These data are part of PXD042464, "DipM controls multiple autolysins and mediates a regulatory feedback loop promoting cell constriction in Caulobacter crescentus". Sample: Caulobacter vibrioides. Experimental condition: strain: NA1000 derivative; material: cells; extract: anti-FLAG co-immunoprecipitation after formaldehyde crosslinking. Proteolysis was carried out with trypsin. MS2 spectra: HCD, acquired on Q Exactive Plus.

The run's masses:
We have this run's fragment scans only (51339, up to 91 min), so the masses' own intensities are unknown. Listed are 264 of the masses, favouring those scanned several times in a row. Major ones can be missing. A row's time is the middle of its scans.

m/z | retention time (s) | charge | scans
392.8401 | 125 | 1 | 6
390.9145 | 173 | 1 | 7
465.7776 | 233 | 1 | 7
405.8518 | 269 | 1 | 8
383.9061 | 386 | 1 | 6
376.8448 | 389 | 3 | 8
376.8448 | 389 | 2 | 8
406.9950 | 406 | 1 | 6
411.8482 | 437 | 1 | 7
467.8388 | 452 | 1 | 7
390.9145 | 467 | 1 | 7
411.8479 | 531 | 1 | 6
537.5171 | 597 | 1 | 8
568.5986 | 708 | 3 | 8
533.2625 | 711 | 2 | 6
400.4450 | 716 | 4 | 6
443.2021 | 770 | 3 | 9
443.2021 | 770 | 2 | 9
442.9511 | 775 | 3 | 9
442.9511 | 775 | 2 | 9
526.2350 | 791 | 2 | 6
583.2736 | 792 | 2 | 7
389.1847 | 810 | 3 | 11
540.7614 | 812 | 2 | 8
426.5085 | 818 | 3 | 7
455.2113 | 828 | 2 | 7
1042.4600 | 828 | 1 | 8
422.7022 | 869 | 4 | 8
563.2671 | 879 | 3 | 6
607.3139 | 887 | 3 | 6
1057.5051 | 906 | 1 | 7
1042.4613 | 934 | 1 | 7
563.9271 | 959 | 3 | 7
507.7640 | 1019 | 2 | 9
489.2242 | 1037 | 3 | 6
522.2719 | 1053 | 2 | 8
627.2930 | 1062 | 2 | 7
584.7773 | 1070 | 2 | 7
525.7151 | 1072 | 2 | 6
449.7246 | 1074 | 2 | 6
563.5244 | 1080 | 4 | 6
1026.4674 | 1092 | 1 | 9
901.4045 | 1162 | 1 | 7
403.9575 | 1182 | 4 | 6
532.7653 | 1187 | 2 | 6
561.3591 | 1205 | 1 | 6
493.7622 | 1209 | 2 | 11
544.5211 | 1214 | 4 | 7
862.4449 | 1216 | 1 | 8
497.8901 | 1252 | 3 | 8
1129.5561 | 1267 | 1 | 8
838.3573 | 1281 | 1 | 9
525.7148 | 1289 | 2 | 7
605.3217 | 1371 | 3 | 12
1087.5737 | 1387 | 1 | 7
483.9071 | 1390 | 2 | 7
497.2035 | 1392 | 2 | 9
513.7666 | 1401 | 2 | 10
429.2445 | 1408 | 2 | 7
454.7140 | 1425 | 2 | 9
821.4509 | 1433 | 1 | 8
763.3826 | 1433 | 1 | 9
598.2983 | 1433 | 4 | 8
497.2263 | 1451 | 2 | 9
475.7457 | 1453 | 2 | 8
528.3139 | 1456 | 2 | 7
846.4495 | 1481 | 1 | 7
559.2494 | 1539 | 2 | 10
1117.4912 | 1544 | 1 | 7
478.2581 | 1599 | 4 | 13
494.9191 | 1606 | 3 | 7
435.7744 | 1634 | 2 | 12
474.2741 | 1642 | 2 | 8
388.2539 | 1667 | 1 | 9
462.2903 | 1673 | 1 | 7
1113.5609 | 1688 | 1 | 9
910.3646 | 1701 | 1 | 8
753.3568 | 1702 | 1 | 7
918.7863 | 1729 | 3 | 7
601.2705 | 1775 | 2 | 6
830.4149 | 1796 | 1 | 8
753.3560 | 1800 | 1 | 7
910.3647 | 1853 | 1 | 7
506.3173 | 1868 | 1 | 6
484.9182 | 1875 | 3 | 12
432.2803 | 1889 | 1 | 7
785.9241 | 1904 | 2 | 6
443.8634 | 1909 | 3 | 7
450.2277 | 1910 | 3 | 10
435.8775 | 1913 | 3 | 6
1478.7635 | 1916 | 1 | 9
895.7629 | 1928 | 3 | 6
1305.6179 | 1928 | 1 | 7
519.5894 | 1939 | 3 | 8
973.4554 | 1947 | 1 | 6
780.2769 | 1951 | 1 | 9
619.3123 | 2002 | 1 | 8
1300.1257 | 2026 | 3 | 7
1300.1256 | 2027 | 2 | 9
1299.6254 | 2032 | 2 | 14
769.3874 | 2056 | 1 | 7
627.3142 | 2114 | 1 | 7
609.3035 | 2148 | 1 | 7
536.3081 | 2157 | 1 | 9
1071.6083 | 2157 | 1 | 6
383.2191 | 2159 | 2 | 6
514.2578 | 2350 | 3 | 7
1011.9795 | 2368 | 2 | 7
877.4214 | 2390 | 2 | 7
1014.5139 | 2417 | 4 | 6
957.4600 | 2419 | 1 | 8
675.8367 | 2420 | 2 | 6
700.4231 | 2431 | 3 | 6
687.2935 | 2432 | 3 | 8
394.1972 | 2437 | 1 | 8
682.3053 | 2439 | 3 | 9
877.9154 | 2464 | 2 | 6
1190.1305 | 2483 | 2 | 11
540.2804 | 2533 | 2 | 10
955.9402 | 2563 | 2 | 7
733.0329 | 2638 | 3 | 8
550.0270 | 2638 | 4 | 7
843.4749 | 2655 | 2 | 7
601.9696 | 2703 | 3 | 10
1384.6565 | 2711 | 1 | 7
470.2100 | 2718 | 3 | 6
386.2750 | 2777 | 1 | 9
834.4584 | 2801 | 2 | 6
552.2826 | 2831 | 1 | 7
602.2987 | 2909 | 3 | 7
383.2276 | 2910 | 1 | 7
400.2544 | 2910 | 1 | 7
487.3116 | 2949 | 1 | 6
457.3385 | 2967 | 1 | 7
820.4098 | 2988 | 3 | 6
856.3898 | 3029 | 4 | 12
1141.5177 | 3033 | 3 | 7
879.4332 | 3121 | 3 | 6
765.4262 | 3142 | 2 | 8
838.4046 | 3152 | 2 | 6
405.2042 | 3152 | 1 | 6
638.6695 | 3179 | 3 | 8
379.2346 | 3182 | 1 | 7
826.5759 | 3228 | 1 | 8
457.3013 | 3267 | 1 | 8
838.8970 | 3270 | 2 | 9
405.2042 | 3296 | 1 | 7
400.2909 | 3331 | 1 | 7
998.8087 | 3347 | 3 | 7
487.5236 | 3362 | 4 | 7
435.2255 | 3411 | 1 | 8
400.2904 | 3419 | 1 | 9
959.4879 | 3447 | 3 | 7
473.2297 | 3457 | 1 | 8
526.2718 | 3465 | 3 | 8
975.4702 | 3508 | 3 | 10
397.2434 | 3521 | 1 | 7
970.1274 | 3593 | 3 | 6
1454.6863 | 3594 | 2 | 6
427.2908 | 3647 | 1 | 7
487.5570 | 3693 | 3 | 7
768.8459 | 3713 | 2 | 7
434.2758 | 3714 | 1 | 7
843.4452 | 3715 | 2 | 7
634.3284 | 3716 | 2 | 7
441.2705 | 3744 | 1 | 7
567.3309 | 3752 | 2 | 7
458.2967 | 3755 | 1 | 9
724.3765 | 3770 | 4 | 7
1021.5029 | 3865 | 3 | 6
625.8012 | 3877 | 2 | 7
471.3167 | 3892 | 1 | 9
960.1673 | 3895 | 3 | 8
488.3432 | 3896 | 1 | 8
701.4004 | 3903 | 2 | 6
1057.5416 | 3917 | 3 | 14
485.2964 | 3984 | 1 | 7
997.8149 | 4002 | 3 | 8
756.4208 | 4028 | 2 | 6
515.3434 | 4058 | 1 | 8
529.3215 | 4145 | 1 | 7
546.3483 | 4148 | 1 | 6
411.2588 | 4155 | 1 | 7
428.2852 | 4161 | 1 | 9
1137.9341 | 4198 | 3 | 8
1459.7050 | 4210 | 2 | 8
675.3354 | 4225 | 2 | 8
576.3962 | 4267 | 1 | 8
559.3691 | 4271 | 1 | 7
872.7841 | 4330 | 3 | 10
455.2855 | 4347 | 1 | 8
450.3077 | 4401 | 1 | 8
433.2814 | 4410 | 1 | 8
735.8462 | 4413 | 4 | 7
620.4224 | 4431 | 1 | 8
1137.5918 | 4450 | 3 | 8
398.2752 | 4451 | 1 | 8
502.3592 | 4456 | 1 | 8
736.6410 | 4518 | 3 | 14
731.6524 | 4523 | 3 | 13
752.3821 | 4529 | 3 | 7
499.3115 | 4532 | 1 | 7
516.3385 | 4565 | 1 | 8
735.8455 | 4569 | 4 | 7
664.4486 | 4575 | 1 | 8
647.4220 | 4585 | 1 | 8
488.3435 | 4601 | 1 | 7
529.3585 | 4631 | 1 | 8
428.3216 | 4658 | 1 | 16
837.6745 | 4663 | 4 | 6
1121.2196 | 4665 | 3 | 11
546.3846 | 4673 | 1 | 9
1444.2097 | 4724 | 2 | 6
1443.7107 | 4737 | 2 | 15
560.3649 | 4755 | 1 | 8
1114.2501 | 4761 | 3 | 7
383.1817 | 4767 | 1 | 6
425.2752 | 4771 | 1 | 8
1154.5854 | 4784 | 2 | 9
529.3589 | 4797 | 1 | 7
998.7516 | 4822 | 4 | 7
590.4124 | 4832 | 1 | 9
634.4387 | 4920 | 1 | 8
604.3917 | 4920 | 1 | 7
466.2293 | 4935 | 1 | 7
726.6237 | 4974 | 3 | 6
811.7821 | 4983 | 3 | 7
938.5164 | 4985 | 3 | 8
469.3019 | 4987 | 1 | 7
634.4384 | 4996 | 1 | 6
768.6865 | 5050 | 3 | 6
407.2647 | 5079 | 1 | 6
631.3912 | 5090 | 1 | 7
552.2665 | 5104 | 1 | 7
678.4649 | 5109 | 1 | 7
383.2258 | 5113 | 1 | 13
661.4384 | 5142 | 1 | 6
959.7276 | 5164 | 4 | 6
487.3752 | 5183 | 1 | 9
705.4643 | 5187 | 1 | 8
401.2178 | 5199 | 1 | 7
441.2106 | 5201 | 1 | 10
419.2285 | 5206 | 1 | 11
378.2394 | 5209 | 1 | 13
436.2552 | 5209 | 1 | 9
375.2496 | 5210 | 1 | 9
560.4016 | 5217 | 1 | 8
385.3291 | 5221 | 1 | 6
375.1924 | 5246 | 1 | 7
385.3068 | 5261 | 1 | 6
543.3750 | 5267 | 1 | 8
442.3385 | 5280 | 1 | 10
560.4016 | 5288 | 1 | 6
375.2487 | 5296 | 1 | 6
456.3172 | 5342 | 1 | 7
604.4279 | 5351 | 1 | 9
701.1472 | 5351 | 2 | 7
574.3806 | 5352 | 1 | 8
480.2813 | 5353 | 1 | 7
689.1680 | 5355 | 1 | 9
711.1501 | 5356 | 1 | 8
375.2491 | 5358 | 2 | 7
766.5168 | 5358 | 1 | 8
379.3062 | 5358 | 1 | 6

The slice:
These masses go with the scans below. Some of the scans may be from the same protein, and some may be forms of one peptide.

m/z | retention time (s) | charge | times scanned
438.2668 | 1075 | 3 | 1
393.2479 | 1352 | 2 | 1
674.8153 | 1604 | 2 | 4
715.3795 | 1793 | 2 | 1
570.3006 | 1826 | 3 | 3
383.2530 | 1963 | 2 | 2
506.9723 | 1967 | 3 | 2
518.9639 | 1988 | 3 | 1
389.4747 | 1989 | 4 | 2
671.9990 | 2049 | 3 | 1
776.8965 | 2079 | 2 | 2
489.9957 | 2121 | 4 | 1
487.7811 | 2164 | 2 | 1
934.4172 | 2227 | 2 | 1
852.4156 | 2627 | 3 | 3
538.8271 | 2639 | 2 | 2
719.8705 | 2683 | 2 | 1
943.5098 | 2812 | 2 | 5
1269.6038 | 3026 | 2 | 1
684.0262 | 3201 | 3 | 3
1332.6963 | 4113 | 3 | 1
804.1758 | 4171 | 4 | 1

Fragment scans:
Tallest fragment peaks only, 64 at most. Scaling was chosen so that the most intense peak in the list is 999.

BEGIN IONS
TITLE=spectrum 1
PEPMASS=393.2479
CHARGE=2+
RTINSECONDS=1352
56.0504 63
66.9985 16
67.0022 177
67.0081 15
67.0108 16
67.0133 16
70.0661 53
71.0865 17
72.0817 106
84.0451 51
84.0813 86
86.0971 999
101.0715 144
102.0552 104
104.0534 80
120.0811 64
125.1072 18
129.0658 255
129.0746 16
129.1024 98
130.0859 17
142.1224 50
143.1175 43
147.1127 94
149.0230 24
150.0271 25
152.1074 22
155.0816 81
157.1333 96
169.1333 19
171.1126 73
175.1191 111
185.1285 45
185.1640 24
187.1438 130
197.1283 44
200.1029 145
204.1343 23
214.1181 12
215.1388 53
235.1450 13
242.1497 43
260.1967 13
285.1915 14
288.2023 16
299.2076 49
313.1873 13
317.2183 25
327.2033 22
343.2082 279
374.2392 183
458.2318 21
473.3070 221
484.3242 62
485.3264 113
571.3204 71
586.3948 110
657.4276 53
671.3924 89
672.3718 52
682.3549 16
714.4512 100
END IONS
Possible sequences:
1. AGALVGGIK | 0.99
From: Curli production assembly/transport component csgg (CCNA_02207, A0A0H3CBG3)
Peak labels: immonium V = 72.0817 | immonium K-NH3 = 84.0813 | immonium L/I = 86.0971 | a2 = 101.0715 | b2 = 129.0658 | y1-H2O = 129.1024 | y1-NH3 = 130.0859 | internal GI-CO = 143.1175 | y1 = 147.1127 | internal AL-CO = 157.1333 | internal GI = 171.1126 | internal AL = 185.1285 | b3 = 200.1029 | internal VGG = 214.1181 | internal GAL = 242.1497 | y2 = 260.1967 | a4 = 285.1915 | y3-H2O = 299.2076 | b4 = 313.1873 | y3 = 317.2183 | internal LVGG = 327.2033 | y4 = 374.2392 | y5 = 473.3070 | y6 = 586.3948 | y7 = 657.4276 | y8 = 714.4512

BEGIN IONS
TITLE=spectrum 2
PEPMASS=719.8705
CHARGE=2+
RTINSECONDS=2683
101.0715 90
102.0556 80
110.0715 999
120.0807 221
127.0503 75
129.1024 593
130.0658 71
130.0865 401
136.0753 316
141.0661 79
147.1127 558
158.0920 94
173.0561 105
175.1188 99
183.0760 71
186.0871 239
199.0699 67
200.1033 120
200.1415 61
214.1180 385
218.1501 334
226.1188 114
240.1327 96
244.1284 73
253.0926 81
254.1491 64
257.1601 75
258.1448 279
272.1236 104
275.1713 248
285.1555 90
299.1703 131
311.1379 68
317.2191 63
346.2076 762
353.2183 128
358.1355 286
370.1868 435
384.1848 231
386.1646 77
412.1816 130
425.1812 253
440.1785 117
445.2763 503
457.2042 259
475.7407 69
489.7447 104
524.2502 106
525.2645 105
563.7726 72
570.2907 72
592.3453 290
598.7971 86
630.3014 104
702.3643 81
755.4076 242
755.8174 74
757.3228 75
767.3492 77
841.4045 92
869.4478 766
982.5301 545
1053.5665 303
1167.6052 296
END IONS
Possible sequences:
1. GDVNAINYFVAQK | 0.99
From: Protein QmcA (CCNA_03485, A0A0H3CDE5)
Peak labels: immonium Q = 101.0715 | immonium F = 120.0807 | y1-H2O = 129.1024 | y1-NH3 = 130.0865 | immonium Y = 136.0753 | y1 = 147.1127 | internal NA-CO = 158.0920 | b2 = 173.0561 | internal NA = 186.0871 | internal AQ = 200.1033 | internal VN = 214.1180 | a3 = 244.1284 | y2-H2O = 257.1601 | y2-NH3 = 258.1448 | b3 = 272.1236 | y2 = 275.1713 | internal VNA = 285.1555 | internal NAI = 299.1703 | internal YF = 311.1379 | y3 = 346.2076 | b4 = 386.1646 | internal NYF = 425.1812 | b5-NH3 = 440.1785 | y4 = 445.2763 | b5 = 457.2042 | internal NYFV = 524.2502 | b6 = 570.2907 | y5 = 592.3453 | y6 = 755.4076 | y7 = 869.4478 | y8 = 982.5301 | y9 = 1053.5665 | y10 = 1167.6052

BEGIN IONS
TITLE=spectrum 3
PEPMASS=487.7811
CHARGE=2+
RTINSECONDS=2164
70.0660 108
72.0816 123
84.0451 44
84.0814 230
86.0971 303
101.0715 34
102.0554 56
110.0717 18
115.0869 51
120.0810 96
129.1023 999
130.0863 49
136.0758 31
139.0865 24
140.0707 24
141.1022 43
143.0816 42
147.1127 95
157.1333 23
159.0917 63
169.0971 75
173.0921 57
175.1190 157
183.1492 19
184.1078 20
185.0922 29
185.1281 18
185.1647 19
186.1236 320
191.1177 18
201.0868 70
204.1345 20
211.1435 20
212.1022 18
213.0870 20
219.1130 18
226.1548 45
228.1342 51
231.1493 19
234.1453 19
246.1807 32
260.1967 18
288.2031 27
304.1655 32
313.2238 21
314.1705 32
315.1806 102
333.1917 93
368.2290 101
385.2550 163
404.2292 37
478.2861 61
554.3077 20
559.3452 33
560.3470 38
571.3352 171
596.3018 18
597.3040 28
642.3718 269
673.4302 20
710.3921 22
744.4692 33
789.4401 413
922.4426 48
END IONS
Possible sequences:
1. GKFAWPLR | 0.99
From: Cell division protein DipM (dipM, A0A0H3C9Q9)
Peak labels: immonium P = 70.0660 | immonium K-NH3 = 84.0814 | immonium L/I = 86.0971 | immonium F = 120.0810 | immonium W = 159.0917 | b2-NH3 = 169.0971 | y1 = 175.1190 | internal PL-CO = 183.1492 | b2 = 186.1236 | internal FA-CO = 191.1177 | internal PL = 211.1435 | internal FA = 219.1130 | y2 = 288.2031 | b3-H2O = 315.1806 | b3 = 333.1917 | y3-NH3 = 368.2290 | y3 = 385.2550 | b4 = 404.2292 | y4-NH3 = 554.3077 | y4 = 571.3352 | y5 = 642.3718 | y6 = 789.4401

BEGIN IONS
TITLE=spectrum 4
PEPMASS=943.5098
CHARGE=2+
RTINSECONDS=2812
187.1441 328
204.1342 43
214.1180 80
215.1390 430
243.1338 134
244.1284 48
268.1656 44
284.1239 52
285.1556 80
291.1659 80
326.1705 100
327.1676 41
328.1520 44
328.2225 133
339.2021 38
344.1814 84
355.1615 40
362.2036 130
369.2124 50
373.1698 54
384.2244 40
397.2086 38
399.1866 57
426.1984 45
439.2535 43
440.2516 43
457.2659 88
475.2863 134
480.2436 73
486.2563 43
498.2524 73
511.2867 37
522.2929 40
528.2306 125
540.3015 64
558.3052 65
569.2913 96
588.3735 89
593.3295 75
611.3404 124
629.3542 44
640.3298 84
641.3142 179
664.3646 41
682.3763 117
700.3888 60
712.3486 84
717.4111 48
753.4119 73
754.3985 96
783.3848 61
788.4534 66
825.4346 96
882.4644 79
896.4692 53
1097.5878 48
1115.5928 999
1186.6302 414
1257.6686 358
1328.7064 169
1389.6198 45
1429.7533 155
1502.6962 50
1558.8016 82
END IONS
Possible sequences:
1. TIIETAAAPTEAEIIASGK | 0.99
From: Cell division protein DipM (dipM, A0A0H3C9Q9)
Peak labels: a2 = 187.1441 | y2 = 204.1342 | internal AAA = 214.1180 | b2 = 215.1390 | internal IE = 243.1338 | internal TAA = 244.1284 | y3 = 291.1659 | internal IET-H2O = 326.1705 | internal PTE = 328.1520 | b3 = 328.2225 | internal IET = 344.1814 | y4 = 362.2036 | internal ETAA = 373.1698 | internal APTE = 399.1866 | b4-H2O = 439.2535 | b4 = 457.2659 | y5 = 475.2863 | internal PTEAE = 528.2306 | b5-H2O = 540.3015 | y6 = 588.3735 | b6-H2O = 611.3404 | b6 = 629.3542 | internal PTEAEI = 641.3142 | b7-H2O = 682.3763 | b7 = 700.3888 | y7 = 717.4111 | b8-H2O = 753.4119 | y8 = 788.4534 | y11-H2O = 1097.5878 | y11 = 1115.5928 | y12 = 1186.6302 | y13 = 1257.6686 | y14 = 1328.7064 | y15 = 1429.7533 | y16 = 1558.8016

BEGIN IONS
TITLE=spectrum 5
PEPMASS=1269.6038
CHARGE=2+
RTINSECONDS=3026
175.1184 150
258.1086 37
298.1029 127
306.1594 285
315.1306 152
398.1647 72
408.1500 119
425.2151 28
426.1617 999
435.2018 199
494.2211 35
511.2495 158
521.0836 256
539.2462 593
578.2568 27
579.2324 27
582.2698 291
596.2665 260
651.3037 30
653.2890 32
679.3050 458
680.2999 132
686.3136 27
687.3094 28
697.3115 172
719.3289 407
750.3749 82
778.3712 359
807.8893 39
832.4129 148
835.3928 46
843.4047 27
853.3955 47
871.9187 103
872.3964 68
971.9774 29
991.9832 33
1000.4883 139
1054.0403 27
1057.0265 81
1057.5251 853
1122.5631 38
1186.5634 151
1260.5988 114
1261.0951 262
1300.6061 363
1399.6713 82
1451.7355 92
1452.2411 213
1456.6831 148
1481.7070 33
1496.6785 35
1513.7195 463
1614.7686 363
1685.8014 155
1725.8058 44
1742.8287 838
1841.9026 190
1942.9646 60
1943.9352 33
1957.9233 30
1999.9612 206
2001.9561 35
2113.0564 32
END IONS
Possible sequences:
1. (-17.03)-QGEQLGTVGATGGVNEPQLHFEMR | 0.99
From: Cell division protein DipM (dipM, A0A0H3C9Q9)
Peak labels: y1 = 175.1184 | internal EQ = 258.1086 | b3 = 298.1029 | y2 = 306.1594 | internal GEQ = 315.1306 | a4 = 398.1647 | b4-H2O = 408.1500 | b4 = 426.1617 | y3 = 435.2018 | a5 = 511.2495 | b5 = 539.2462 | b6-H2O = 578.2568 | y4 = 582.2698 | b6 = 596.2665 | b7-H2O = 679.3050 | b7 = 697.3115 | y5 = 719.3289 | b8-H2O = 778.3712 | y14++ = 807.8893 | y6 = 832.4129 | b9-H2O = 835.3928 | y15++ = 843.4047 | b9 = 853.3955 | y16++ = 871.9187 | y18++ = 971.9774 | y19-NH3++ = 991.9832 | y19++ = 1000.4883 | y20++ = 1057.0265 | y8 = 1057.5251 | y9 = 1186.5634 | parent-H2O++ = 1260.5988 | parent-NH3++ = 1261.0951 | y10 = 1300.6061 | y11 = 1399.6713 | y12 = 1456.6831 | y13-NH3 = 1496.6785 | y13 = 1513.7195 | y14 = 1614.7686 | y15 = 1685.8014 | y16-NH3 = 1725.8058 | y16 = 1742.8287 | y17 = 1841.9026 | y18 = 1942.9646 | y19 = 1999.9612 | y20 = 2113.0564

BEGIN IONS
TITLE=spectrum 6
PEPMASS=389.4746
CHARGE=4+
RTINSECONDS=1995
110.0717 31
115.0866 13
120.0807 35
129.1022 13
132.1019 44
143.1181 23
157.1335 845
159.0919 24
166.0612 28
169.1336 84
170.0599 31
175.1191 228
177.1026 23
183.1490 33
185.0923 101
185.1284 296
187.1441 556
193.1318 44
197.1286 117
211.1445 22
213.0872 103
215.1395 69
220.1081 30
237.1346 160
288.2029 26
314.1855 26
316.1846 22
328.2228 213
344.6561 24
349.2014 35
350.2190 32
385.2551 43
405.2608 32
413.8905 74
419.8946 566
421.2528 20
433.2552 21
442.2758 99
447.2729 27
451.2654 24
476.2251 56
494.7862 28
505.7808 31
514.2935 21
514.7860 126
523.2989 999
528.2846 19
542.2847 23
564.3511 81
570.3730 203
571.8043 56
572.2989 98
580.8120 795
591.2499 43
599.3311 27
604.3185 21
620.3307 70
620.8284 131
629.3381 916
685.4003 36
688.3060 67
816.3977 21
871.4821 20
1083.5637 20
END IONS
Possible sequences:
1. IALPDGFRDKGPIR | 0.99
From: Cell division protein DipM (dipM, A0A0H3C9Q9)
Peak labels: immonium F = 120.0807 | a2 = 157.1335 | y1 = 175.1191 | internal LP-CO = 183.1490 | internal PD-CO = 185.0923 | b2 = 185.1284 | y3++ = 193.1318 | internal LP = 211.1445 | internal PD = 213.0872 | y2 = 288.2029 | y9+++ = 349.2014 | y3 = 385.2551 | y11+++ = 419.8946 | y7++ = 421.2528 | y4 = 442.2758 | internal DGFR = 476.2251 | y8++ = 494.7862 | y9-H2O++ = 514.2935 | y9-NH3++ = 514.7860 | y9++ = 523.2989 | y5 = 570.3730 | y10-H2O++ = 571.8043 | y10-NH3++ = 572.2989 | y10++ = 580.8120 | y11-H2O++ = 620.3307 | y11-NH3++ = 620.8284 | y11++ = 629.3381 | y6 = 685.4003 | internal PDGFRD = 688.3060

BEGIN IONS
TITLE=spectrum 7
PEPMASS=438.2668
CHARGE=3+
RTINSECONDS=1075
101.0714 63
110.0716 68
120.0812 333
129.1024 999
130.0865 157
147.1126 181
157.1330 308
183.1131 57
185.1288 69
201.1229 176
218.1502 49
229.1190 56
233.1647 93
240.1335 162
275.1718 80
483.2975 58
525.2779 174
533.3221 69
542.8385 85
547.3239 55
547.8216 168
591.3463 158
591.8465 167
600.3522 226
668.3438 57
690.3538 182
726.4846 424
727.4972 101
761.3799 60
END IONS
Possible sequences:
1. LDTEKPLKLGAK | 0.99
From: Cell division protein DipM (dipM, A0A0H3C9Q9)
Peak labels: y1-H2O = 129.1024 | y1-NH3 = 130.0865 | y1 = 147.1126 | a2 = 201.1229 | y2 = 218.1502 | b2 = 229.1190 | y3 = 275.1718 | y10++ = 542.8385 | y11-H2O++ = 591.3463 | y11-NH3++ = 591.8465 | y11++ = 600.3522 | y7 = 726.4846

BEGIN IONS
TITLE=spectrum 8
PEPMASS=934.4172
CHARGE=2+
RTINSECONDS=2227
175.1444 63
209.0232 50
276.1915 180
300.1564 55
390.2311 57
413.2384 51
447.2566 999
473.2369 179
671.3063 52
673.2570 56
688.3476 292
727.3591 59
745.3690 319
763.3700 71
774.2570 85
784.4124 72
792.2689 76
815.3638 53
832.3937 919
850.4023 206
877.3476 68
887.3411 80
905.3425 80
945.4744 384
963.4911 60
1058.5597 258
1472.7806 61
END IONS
Possible sequences: unidentified

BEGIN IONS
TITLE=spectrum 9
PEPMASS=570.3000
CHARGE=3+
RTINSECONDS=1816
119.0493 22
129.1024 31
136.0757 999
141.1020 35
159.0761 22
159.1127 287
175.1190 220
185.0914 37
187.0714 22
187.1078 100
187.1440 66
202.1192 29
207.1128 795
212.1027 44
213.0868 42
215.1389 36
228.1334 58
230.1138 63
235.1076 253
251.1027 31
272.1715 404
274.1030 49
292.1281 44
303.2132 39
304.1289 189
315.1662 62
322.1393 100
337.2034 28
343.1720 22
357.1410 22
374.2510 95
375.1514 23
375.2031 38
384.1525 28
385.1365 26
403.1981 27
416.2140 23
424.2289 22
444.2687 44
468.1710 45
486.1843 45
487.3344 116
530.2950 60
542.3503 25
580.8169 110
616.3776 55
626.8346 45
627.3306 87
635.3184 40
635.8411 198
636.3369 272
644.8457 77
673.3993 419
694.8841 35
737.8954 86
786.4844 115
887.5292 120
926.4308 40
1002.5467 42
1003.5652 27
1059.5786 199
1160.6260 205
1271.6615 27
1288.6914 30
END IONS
Possible sequences:
1. AYSVQTGDTLGEIAKR | 0.99
From: Cell division protein DipM (dipM, A0A0H3C9Q9)
Peak labels: immonium Y = 136.0757 | internal TG = 159.0761 | internal SV-CO = 159.1127 | y1 = 175.1190 | internal GE = 187.0714 | internal SV = 187.1078 | internal TL-CO = 187.1440 | internal QT-CO = 202.1192 | a2 = 207.1128 | internal QT-H2O = 212.1027 | internal TL = 215.1389 | internal VQ = 228.1334 | internal QT = 230.1138 | b2 = 235.1076 | internal YS = 251.1027 | internal TGD = 274.1030 | y2 = 303.2132 | b3-H2O = 304.1289 | internal SVQ = 315.1662 | b3 = 322.1393 | y6++ = 337.2034 | y3 = 374.2510 | internal TGDT = 375.1514 | b4-H2O = 403.1981 | internal SVQT = 416.2140 | y8++ = 444.2687 | y4 = 487.3344 | y10++ = 530.2950 | y11++ = 580.8169 | y5 = 616.3776 | y12-H2O++ = 635.8411 | y12-NH3++ = 636.3369 | y12++ = 644.8457 | y6 = 673.3993 | y14++ = 737.8954 | y7 = 786.4844 | y8 = 887.5292 | y10 = 1059.5786 | y11 = 1160.6260 | y12-NH3 = 1271.6615 | y12 = 1288.6914

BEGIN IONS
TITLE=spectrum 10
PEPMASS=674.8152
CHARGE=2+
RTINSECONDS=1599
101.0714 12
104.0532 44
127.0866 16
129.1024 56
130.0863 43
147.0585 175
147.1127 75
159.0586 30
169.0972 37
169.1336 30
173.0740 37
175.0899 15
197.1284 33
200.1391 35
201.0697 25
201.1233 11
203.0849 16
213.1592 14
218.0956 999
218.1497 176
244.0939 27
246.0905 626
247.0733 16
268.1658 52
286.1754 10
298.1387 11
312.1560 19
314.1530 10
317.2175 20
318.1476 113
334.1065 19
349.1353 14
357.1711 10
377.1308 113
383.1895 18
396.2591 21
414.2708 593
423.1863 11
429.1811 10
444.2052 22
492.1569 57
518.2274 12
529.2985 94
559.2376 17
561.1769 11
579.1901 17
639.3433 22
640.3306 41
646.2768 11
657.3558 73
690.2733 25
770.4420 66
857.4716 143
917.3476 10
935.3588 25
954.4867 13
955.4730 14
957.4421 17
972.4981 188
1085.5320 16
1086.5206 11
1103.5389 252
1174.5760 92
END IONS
Possible sequences:
1. LLEAC(+57.02)GM(+15.99)PQDAK | 0.25
From: Glycosyltransferase (CCNA_00792, A0A0H3C4M0), if the peptide is right
Peak labels: immonium Q = 101.0714 | immonium M = 104.0532 | y1-H2O = 129.1024 | y1-NH3 = 130.0863 | y1 = 147.1127 | y2-H2O = 200.1391 | y2-NH3 = 201.1233 | y2 = 218.1497 | y4-NH3 = 444.2052

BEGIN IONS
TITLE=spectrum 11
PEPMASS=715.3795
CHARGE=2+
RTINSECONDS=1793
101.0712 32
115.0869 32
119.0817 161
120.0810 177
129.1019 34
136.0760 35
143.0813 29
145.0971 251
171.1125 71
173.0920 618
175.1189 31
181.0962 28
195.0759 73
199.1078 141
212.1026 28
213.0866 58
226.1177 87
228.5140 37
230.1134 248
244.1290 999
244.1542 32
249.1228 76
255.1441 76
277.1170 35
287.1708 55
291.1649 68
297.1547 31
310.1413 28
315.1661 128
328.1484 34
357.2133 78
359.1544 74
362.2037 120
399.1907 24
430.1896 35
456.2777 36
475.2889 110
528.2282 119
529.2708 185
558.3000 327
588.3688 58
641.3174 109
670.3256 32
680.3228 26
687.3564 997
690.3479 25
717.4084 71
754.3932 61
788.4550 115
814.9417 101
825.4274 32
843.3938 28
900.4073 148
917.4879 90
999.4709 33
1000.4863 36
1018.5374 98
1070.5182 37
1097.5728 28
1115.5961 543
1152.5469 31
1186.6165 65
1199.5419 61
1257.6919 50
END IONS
Against scan 4, this peptide measures about 456.26 Da lighter. The peaks in common include scan 4's y4, y5, y6, y7, y8, y11, y12 and y13. Shifted by that mass: that scan's b6 to 173.0920 (b2 here), b7 to 244.1290 (b3 here).
Possible sequences:
1. TAAAPTEAEIIASGK | 0.99
From: Cell division protein DipM (dipM, A0A0H3C9Q9)
Peak labels: internal AA-CO = 115.0869 | y1-H2O = 129.1019 | internal AA = 143.0813 | a2 = 145.0971 | internal PT-CO = 171.1125 | b2 = 173.0920 | internal PT-H2O = 181.0962 | internal PT = 199.1078 | b3-H2O = 226.1177 | b3 = 244.1290 | a4 = 287.1708 | y3 = 291.1649 | b4-H2O = 297.1547 | internal PTE-H2O = 310.1413 | b4 = 315.1661 | internal PTE = 328.1484 | y4 = 362.2037 | y5 = 475.2889 | internal PTEAE = 528.2282 | y11++ = 558.3000 | y6 = 588.3688 | internal PTEAEI = 641.3174 | y7 = 717.4084 | y8 = 788.4550 | y9 = 917.4879 | y10 = 1018.5374 | y11-H2O = 1097.5728 | y11 = 1115.5961 | y12 = 1186.6165 | y13 = 1257.6919

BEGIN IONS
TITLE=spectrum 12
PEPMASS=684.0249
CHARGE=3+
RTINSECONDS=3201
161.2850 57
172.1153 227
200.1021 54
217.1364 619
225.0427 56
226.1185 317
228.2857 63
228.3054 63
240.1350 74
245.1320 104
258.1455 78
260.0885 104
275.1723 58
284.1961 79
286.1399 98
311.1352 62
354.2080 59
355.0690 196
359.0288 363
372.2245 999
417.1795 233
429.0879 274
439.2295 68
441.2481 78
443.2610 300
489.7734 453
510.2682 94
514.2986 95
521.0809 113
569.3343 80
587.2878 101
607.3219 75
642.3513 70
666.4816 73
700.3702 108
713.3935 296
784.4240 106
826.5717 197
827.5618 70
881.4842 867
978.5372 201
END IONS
Possible sequences:
1. MIGDLGLLSDGPPAAQAAPQK | 0.99
From: Curli production assembly/transport component csgg (CCNA_02207, A0A0H3CBG3)
Peak labels: internal AQ = 200.1021 | a2 = 217.1364 | internal PQ = 226.1185 | internal PAA = 240.1350 | b2 = 245.1320 | y2-NH3 = 258.1455 | internal SDG = 260.0885 | y2 = 275.1723 | internal LGL = 284.1961 | internal IGD = 286.1399 | y3 = 372.2245 | b4 = 417.1795 | internal PAAQA = 439.2295 | y9++ = 441.2481 | y4 = 443.2610 | y10++ = 489.7734 | internal PAAQAA = 510.2682 | y5 = 514.2986 | b6 = 587.2878 | y6 = 642.3513 | b7 = 700.3702 | y7 = 713.3935 | y8 = 784.4240 | y9 = 881.4842 | y10 = 978.5372

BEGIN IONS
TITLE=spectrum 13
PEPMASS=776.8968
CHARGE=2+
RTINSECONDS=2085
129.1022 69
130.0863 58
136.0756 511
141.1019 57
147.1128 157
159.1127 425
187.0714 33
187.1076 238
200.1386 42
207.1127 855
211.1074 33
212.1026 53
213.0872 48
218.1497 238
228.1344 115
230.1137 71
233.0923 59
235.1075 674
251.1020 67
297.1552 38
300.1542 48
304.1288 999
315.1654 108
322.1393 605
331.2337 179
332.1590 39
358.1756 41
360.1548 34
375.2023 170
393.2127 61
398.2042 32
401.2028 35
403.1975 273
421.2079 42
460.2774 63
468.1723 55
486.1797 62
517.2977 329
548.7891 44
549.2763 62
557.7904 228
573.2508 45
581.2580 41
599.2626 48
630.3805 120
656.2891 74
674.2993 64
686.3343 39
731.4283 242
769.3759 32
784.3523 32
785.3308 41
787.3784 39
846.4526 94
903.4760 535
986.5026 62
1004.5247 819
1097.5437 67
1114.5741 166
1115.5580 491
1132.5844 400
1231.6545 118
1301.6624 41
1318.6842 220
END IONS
Against scan 9, this peptide measures about 156.10 Da lighter. Shared peaks include that scan's b2 and b3. Moved by the same mass: that scan's y2 to 147.1128 (y1 here), y3 to 218.1497 (y2 here), y4 to 331.2337 (y3 here), y5 to 460.2774 (y4 here), y6 to 517.2977 (y5 here).
Possible sequences:
1. AYSVQTGDTLGEIAK | 0.99
From: Cell division protein DipM (dipM, A0A0H3C9Q9)
Peak labels: y1-H2O = 129.1022 | y1-NH3 = 130.0863 | immonium Y = 136.0756 | y1 = 147.1128 | internal SV-CO = 159.1127 | internal GE = 187.0714 | internal SV = 187.1076 | y2-H2O = 200.1386 | a2 = 207.1127 | internal QT-H2O = 212.1026 | y2 = 218.1497 | internal VQ = 228.1344 | internal QT = 230.1137 | internal YS-H2O = 233.0923 | b2 = 235.1075 | internal YS = 251.1020 | internal SVQ-H2O = 297.1552 | internal LGE = 300.1542 | b3-H2O = 304.1288 | internal SVQ = 315.1654 | b3 = 322.1393 | y3 = 331.2337 | a4 = 393.2127 | internal TLGE = 401.2028 | b4-H2O = 403.1975 | b4 = 421.2079 | y4 = 460.2774 | y5 = 517.2977 | y11-H2O++ = 557.7904 | y6 = 630.3805 | y7 = 731.4283 | y8 = 846.4526 | y9 = 903.4760 | y10 = 1004.5247 | y11-H2O = 1114.5741 | y11-NH3 = 1115.5580 | y11 = 1132.5844 | y12 = 1231.6545 | y13-NH3 = 1301.6624 | y13 = 1318.6842

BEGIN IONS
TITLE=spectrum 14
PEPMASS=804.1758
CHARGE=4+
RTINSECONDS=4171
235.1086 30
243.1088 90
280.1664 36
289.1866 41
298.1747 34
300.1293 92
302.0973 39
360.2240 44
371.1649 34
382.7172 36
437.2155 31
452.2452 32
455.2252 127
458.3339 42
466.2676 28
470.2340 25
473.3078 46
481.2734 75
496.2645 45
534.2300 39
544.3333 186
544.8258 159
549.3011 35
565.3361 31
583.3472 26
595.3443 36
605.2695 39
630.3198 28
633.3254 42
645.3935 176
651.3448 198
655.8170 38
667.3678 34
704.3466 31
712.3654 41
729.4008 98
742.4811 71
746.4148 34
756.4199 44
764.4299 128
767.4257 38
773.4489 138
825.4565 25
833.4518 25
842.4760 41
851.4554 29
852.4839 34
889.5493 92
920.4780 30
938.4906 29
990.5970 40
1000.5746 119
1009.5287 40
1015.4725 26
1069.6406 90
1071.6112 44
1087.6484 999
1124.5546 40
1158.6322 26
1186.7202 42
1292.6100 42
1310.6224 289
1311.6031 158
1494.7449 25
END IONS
Possible sequences:
1. APQGTPVLSSADGEIAYAGNQVPTFGNLVLVK | 0.90
From: Cell division protein DipM (dipM, A0A0H3C9Q9)
Peak labels: internal AY = 235.1086 | internal NQ = 243.1088 | internal TPV-H2O = 280.1664 | internal TPV = 298.1747 | internal GNQ = 300.1293 | internal DGE = 302.0973 | internal AGNQ = 371.1649 | b5-H2O = 437.2155 | b5 = 455.2252 | y4 = 458.3339 | y10++ = 544.3333 | internal PTFGNL = 630.3198 | b7 = 651.3448 | y7 = 742.4811 | b8-H2O = 746.4148 | b8 = 764.4299 | b9-H2O = 833.4518 | b9 = 851.4554 | y8 = 889.5493 | b10-H2O = 920.4780 | b10 = 938.4906 | y9 = 990.5970 | b11 = 1009.5287 | y10-H2O = 1069.6406 | y10 = 1087.6484 | b12 = 1124.5546 | y11 = 1186.7202 | b14-H2O = 1292.6100 | b14 = 1310.6224 | b16 = 1494.7449

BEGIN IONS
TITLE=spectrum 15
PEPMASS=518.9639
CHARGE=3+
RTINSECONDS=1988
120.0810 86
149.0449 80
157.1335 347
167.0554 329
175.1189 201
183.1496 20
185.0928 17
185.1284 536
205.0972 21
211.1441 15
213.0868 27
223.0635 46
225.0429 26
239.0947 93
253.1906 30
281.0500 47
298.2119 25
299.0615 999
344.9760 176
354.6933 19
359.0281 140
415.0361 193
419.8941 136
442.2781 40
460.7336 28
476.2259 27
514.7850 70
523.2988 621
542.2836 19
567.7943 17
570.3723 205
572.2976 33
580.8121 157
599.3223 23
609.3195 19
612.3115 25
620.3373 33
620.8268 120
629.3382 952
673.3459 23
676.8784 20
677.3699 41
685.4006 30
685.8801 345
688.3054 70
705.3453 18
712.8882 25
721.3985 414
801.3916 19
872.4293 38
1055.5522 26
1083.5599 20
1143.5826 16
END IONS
The same neutral mass as scan 6, at another charge and at about the same time. Shared peaks include that scan's y1, y4, y5, y6, y9++, y10++, y11++ and y11+++.
Possible sequences:
1. IALPDGFRDKGPIR | 0.99
From: Cell division protein DipM (dipM, A0A0H3C9Q9)
Peak labels: immonium F = 120.0810 | a2 = 157.1335 | y1 = 175.1189 | internal LP-CO = 183.1496 | internal PD-CO = 185.0928 | b2 = 185.1284 | internal GF = 205.0972 | internal LP = 211.1441 | internal PD = 213.0868 | b3 = 298.2119 | y11+++ = 419.8941 | y4 = 442.2781 | internal DGFR = 476.2259 | y9-NH3++ = 514.7850 | y9++ = 523.2988 | y5 = 570.3723 | y10-NH3++ = 572.2976 | y10++ = 580.8121 | y11-H2O++ = 620.3373 | y11-NH3++ = 620.8268 | y11++ = 629.3382 | y12-H2O++ = 676.8784 | y12-NH3++ = 677.3699 | y6 = 685.4006 | y12++ = 685.8801 | internal PDGFRD = 688.3054 | y13-NH3++ = 712.8882 | y13++ = 721.3985 | y10-NH3 = 1143.5826

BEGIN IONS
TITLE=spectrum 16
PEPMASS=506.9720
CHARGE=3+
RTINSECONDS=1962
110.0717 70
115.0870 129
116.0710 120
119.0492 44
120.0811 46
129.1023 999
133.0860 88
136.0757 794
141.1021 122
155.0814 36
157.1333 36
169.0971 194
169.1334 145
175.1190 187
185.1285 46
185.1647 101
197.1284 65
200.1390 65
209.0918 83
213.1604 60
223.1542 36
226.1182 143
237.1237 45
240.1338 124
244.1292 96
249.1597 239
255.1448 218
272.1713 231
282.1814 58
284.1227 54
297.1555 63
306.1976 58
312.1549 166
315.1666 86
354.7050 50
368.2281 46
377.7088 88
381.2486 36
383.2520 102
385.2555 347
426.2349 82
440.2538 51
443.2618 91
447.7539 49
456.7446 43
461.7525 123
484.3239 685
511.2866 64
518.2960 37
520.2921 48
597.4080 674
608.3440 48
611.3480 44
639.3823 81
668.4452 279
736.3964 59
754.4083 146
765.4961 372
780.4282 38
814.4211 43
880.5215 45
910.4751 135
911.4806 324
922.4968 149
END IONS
Possible sequences:
1. DKAKPVDPALVLPR | 0.99
From: Cell division protein DipM (dipM, A0A0H3C9Q9)
Peak labels: internal PA-CO = 141.1021 | internal AL-CO = 157.1333 | internal PA = 169.0971 | internal PV-CO = 169.1334 | y1 = 175.1190 | internal AL = 185.1285 | internal LV-CO = 185.1647 | internal PV = 197.1284 | internal KA = 200.1390 | internal LV = 213.1604 | b2-H2O = 226.1182 | b2 = 244.1292 | y2-NH3 = 255.1448 | y2 = 272.1713 | internal PAL = 282.1814 | internal DPA = 284.1227 | b3-H2O = 297.1555 | internal PVD = 312.1549 | b3 = 315.1666 | y3-NH3 = 368.2281 | b7++ = 377.7088 | internal PALV = 381.2486 | y7++ = 383.2520 | y3 = 385.2555 | b8++ = 426.2349 | b4 = 443.2618 | b9++ = 461.7525 | y4 = 484.3239 | b10++ = 518.2960 | y5 = 597.4080 | b6 = 639.3823 | y6 = 668.4452 | b7-H2O = 736.3964 | b7 = 754.4083 | y7 = 765.4961 | y8 = 880.5215 | b9 = 922.4968

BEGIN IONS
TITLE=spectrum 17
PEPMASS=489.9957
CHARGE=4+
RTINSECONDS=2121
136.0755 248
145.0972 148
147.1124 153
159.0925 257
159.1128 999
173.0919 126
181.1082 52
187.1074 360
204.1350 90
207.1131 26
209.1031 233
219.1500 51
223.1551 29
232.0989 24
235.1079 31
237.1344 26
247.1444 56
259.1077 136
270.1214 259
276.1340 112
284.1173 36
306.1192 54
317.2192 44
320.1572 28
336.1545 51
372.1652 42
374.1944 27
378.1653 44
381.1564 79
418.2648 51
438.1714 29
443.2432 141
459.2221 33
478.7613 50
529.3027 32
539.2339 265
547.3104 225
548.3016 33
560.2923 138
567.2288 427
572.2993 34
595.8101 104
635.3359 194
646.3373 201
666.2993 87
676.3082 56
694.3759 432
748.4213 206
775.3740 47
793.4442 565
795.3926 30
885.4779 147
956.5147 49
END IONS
Possible sequences:
1. HADGWVTAYAHLSSTNVK | 0.99
From: Cell division protein DipM (dipM, A0A0H3C9Q9)
Peak labels: immonium Y = 136.0755 | y1 = 147.1124 | immonium W = 159.0925 | a2 = 181.1082 | b2 = 209.1031 | b5++ = 284.1173 | b3-H2O = 306.1192 | internal TAY = 336.1545 | internal YAH = 372.1652 | y8++ = 443.2432 | y9++ = 478.7613 | a5 = 539.2339 | y5 = 548.3016 | y10++ = 560.2923 | b5 = 567.2288 | y11++ = 595.8101 | y6 = 635.3359 | y12++ = 646.3373 | b6 = 666.2993 | y7 = 748.4213 | y8 = 885.4779 | y9 = 956.5147
Apparently also in the isolation window: SVVFETLGK (2+, m/z 490.28): b2 = 187.1074 | y2 = 204.1350 | y3 = 317.2192 | y4 = 418.2648 | y5 = 547.3104 | y6 = 694.3759 | y7 = 793.4442

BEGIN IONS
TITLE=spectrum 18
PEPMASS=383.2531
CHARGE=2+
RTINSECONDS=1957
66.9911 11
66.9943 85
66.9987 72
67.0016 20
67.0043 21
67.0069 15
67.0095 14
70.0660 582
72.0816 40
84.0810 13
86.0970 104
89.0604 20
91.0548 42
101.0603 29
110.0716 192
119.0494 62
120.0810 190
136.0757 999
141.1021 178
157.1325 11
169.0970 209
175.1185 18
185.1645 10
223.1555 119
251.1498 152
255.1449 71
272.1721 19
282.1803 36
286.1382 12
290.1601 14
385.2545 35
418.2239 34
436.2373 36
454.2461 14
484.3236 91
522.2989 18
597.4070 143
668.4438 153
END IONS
Relative to scan 16, this peptide measures about 753.40 Da lighter. The peaks in common include scan 16's y1, y2, y3, y4, y5 and y6. Shifted by that mass: scan 16's b9 to 169.0970 (b2 here).
Possible sequences:
1. PALVLPR | 0.99
From: Cell division protein DipM (dipM, A0A0H3C9Q9)
Peak labels: immonium P = 70.0660 | immonium V = 72.0816 | immonium L/I = 86.0970 | a2 = 141.1021 | b2 = 169.0970 | y1 = 175.1185 | y2-NH3 = 255.1449 | y2 = 272.1721 | b3 = 282.1803 | y3 = 385.2545 | y4 = 484.3236 | y5 = 597.4070 | y6 = 668.4438

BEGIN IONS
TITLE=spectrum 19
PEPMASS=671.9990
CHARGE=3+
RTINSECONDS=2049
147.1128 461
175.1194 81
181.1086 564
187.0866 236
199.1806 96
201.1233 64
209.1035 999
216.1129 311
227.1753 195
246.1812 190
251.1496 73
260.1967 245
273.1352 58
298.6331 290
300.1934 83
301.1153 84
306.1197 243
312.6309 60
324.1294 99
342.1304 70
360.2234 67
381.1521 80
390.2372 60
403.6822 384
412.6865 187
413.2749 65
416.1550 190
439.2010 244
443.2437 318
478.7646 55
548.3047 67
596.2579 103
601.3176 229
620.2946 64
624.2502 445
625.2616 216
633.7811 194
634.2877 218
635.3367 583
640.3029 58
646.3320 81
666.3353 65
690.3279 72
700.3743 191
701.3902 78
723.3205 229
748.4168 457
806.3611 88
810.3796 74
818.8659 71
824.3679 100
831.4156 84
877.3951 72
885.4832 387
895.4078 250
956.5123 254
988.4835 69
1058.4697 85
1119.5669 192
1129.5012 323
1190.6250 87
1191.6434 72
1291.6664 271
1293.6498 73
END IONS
Possible sequences:
1. HAD(+57.02)GWVTAYAHLSSTNVK | 0.35
From: Cell division protein DipM (dipM, A0A0H3C9Q9), if the peptide is right
Peak labels: y1 = 147.1128 | a2 = 181.1086 | internal VT = 201.1233 | b2 = 209.1035 | y2 = 246.1812 | internal HL = 251.1496 | internal AD(+57.02)G = 301.1153 | b5++ = 312.6309 | y3 = 360.2234 | b3 = 381.1521 | b7-H2O++ = 403.6822 | b7++ = 412.6865 | internal D(+57.02)GW = 416.1550 | b8-H2O++ = 439.2010 | y8++ = 443.2437 | y9++ = 478.7646 | y5 = 548.3047 | a5 = 596.2579 | b5 = 624.2502 | b11++ = 633.7811 | b11++ isotope = 634.2877 | y6 = 635.3367 | y12++ = 646.3320 | b12++ = 690.3279 | b6 = 723.3205 | y7 = 748.4168 | b7-H2O = 806.3611 | b7 = 824.3679 | b8-H2O = 877.3951 | y8 = 885.4832 | b8 = 895.4078 | y9 = 956.5123 | b9 = 1058.4697 | y10 = 1119.5669 | b10 = 1129.5012 | y11 = 1190.6250 | y12 = 1291.6664

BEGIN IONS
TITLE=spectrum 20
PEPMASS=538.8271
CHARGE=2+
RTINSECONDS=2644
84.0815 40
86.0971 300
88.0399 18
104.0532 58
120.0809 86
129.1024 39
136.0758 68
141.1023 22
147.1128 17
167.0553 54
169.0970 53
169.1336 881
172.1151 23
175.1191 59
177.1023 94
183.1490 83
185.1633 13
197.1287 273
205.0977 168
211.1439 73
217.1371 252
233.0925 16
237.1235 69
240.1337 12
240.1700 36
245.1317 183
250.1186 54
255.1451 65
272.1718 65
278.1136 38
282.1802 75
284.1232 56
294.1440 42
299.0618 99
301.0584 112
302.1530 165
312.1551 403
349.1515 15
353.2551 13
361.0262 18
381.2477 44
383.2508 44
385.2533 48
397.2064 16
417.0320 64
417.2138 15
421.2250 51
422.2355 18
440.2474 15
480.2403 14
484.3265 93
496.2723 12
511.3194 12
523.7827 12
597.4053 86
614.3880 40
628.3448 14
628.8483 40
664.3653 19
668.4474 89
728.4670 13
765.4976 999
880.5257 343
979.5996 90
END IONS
Against scan 18, this peptide measures about 311.15 Da heavier. Shared peaks include that scan's y1, y2, y3, y4, y5 and y6. Moved by the same mass: that scan's b2 to 480.2403 (b5 here).
Possible sequences:
1. PVDPALVLPR | 0.99
From: Cell division protein DipM (dipM, A0A0H3C9Q9)
Peak labels: immonium L/I = 86.0971 | immonium D = 88.0399 | internal PA-CO = 141.1023 | internal PA = 169.0970 | a2 = 169.1336 | y1 = 175.1191 | internal LP-CO = 183.1490 | b2 = 197.1287 | internal LP = 211.1439 | y2-NH3 = 255.1451 | y2 = 272.1718 | internal PAL = 282.1802 | internal DPA = 284.1232 | b3-H2O = 294.1440 | b3 = 312.1551 | internal PALV = 381.2477 | y7++ = 383.2508 | y3 = 385.2533 | internal DPAL = 397.2064 | b5 = 480.2403 | y4 = 484.3265 | y5 = 597.4053 | y6 = 668.4474 | y7 = 765.4976 | y8 = 880.5257 | y9 = 979.5996

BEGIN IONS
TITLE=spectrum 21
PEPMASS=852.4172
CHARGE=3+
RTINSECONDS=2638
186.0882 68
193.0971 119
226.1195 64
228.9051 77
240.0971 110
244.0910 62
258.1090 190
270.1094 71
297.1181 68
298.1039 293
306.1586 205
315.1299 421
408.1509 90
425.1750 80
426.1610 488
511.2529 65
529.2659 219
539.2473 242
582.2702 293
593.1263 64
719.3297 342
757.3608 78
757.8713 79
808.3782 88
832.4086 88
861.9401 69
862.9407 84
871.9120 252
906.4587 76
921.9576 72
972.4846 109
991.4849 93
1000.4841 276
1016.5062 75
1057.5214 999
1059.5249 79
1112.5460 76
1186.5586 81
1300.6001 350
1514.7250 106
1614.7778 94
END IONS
Compared with scan 5, this peptide measures about 17.04 Da heavier. The peaks in common include scan 5's y5, y6, y8, y9, y10, y14, y16++ and y19++.
Possible sequences:
1. QGEQLGTVGATGGVNEPQLHFEMR | 0.99
From: Cell division protein DipM (dipM, A0A0H3C9Q9)
Peak labels: b2 = 186.0882 | internal PQ = 226.1195 | internal EQ-H2O = 240.0971 | internal NE = 244.0910 | internal EQ = 258.1090 | b3-H2O = 297.1181 | b3-NH3 = 298.1039 | y2 = 306.1586 | b3 = 315.1299 | b4-H2O = 425.1750 | b4-NH3 = 426.1610 | y8++ = 529.2659 | b5-NH3 = 539.2473 | y4 = 582.2702 | y5 = 719.3297 | y13++ = 757.3608 | y6 = 832.4086 | y16++ = 871.9120 | y19-H2O++ = 991.4849 | y19++ = 1000.4841 | y8 = 1057.5214 | y21-NH3++ = 1112.5460 | y9 = 1186.5586 | y10 = 1300.6001 | y14 = 1614.7778

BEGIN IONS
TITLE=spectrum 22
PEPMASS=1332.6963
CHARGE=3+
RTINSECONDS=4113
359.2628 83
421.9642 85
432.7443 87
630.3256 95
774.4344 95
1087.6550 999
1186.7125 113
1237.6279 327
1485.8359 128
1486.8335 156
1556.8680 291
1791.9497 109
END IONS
Against scan 14, the neutral mass is about 782.39 Da heavier. Recurring here: scan 14's y10 and y11. Moved by the same mass: scan 14's b5 to 1237.6279 (b12 here), b11 to 1791.9497 (b18 here).
Possible sequences:
1. NDGLNIRAPQGTPVLSSADGEIAYAGNQVPTFGNLVLVK | 0.60
From: Cell division protein DipM (dipM, A0A0H3C9Q9), if the peptide is right
Peak labels: y3 = 359.2628 | internal PTFGNL = 630.3256 | y10 = 1087.6550 | y11 = 1186.7125 | b12 = 1237.6279 | y14 = 1485.8359 | y14 isotope = 1486.8335 | y15 = 1556.8680 | b18 = 1791.9497

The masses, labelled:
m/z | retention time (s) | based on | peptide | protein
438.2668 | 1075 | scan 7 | LDTEKPLKLGAK | dipM
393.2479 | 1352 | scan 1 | AGALVGGIK | Curli production assembly/transport component csgg (A0A0H3CBG3)
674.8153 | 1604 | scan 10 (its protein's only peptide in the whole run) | LLEAC(+57.02)GM(+15.99)PQDAK (only a guess) | Glycosyltransferase (A0A0H3C4M0), if the peptide is right (rests on one peptide)
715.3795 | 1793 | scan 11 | TAAAPTEAEIIASGK | dipM
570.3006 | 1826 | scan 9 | AYSVQTGDTLGEIAKR | dipM
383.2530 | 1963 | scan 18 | PALVLPR | dipM
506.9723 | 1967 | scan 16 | DKAKPVDPALVLPR | dipM
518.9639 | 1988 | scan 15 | IALPDGFRDKGPIR | dipM
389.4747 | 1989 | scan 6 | IALPDGFRDKGPIR | dipM
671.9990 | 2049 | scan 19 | HAD(+57.02)GWVTAYAHLSSTNVK (only a guess) | dipM, if the peptide is right
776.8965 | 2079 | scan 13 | AYSVQTGDTLGEIAK | dipM
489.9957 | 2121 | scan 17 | HADGWVTAYAHLSSTNVK | dipM
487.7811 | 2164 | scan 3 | GKFAWPLR | dipM
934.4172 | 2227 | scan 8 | unknown | -
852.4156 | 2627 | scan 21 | QGEQLGTVGATGGVNEPQLHFEMR | dipM
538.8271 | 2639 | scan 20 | PVDPALVLPR | dipM
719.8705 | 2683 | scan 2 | GDVNAINYFVAQK | Protein QmcA (A0A0H3CDE5)
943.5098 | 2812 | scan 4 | TIIETAAAPTEAEIIASGK | dipM
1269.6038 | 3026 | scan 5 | (-17.03)-QGEQLGTVGATGGVNEPQLHFEMR | dipM
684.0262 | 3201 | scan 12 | MIGDLGLLSDGPPAAQAAPQK | Curli production assembly/transport component csgg (A0A0H3CBG3)
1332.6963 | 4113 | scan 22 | NDGLNIRAPQGTPVLSSADGEIAYAGNQVPTFGNLVLVK (uncertain) | dipM, if the peptide is right
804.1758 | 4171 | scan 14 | APQGTPVLSSADGEIAYAGNQVPTFGNLVLVK | dipM

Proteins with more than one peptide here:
- Scans 1 and 12: 2 peptides of Curli production assembly/transport component csgg (CCNA_02207, A0A0H3CBG3). These scans cover residues 155-163 and 234-254 of its 316 residues.
- Scans 3, 4, 5, 6, 7, 9, 11, 13, 14, 15, 16, 17, 18, 20 and 21: 13 peptides of Cell division protein DipM (dipM, A0A0H3C9Q9). These scans cover residues 325-336, 346-361, 387-400, 461-487, 510-559, 566-589 and 596-609 of its 609 residues. Scans 19 and 22 may belong here too.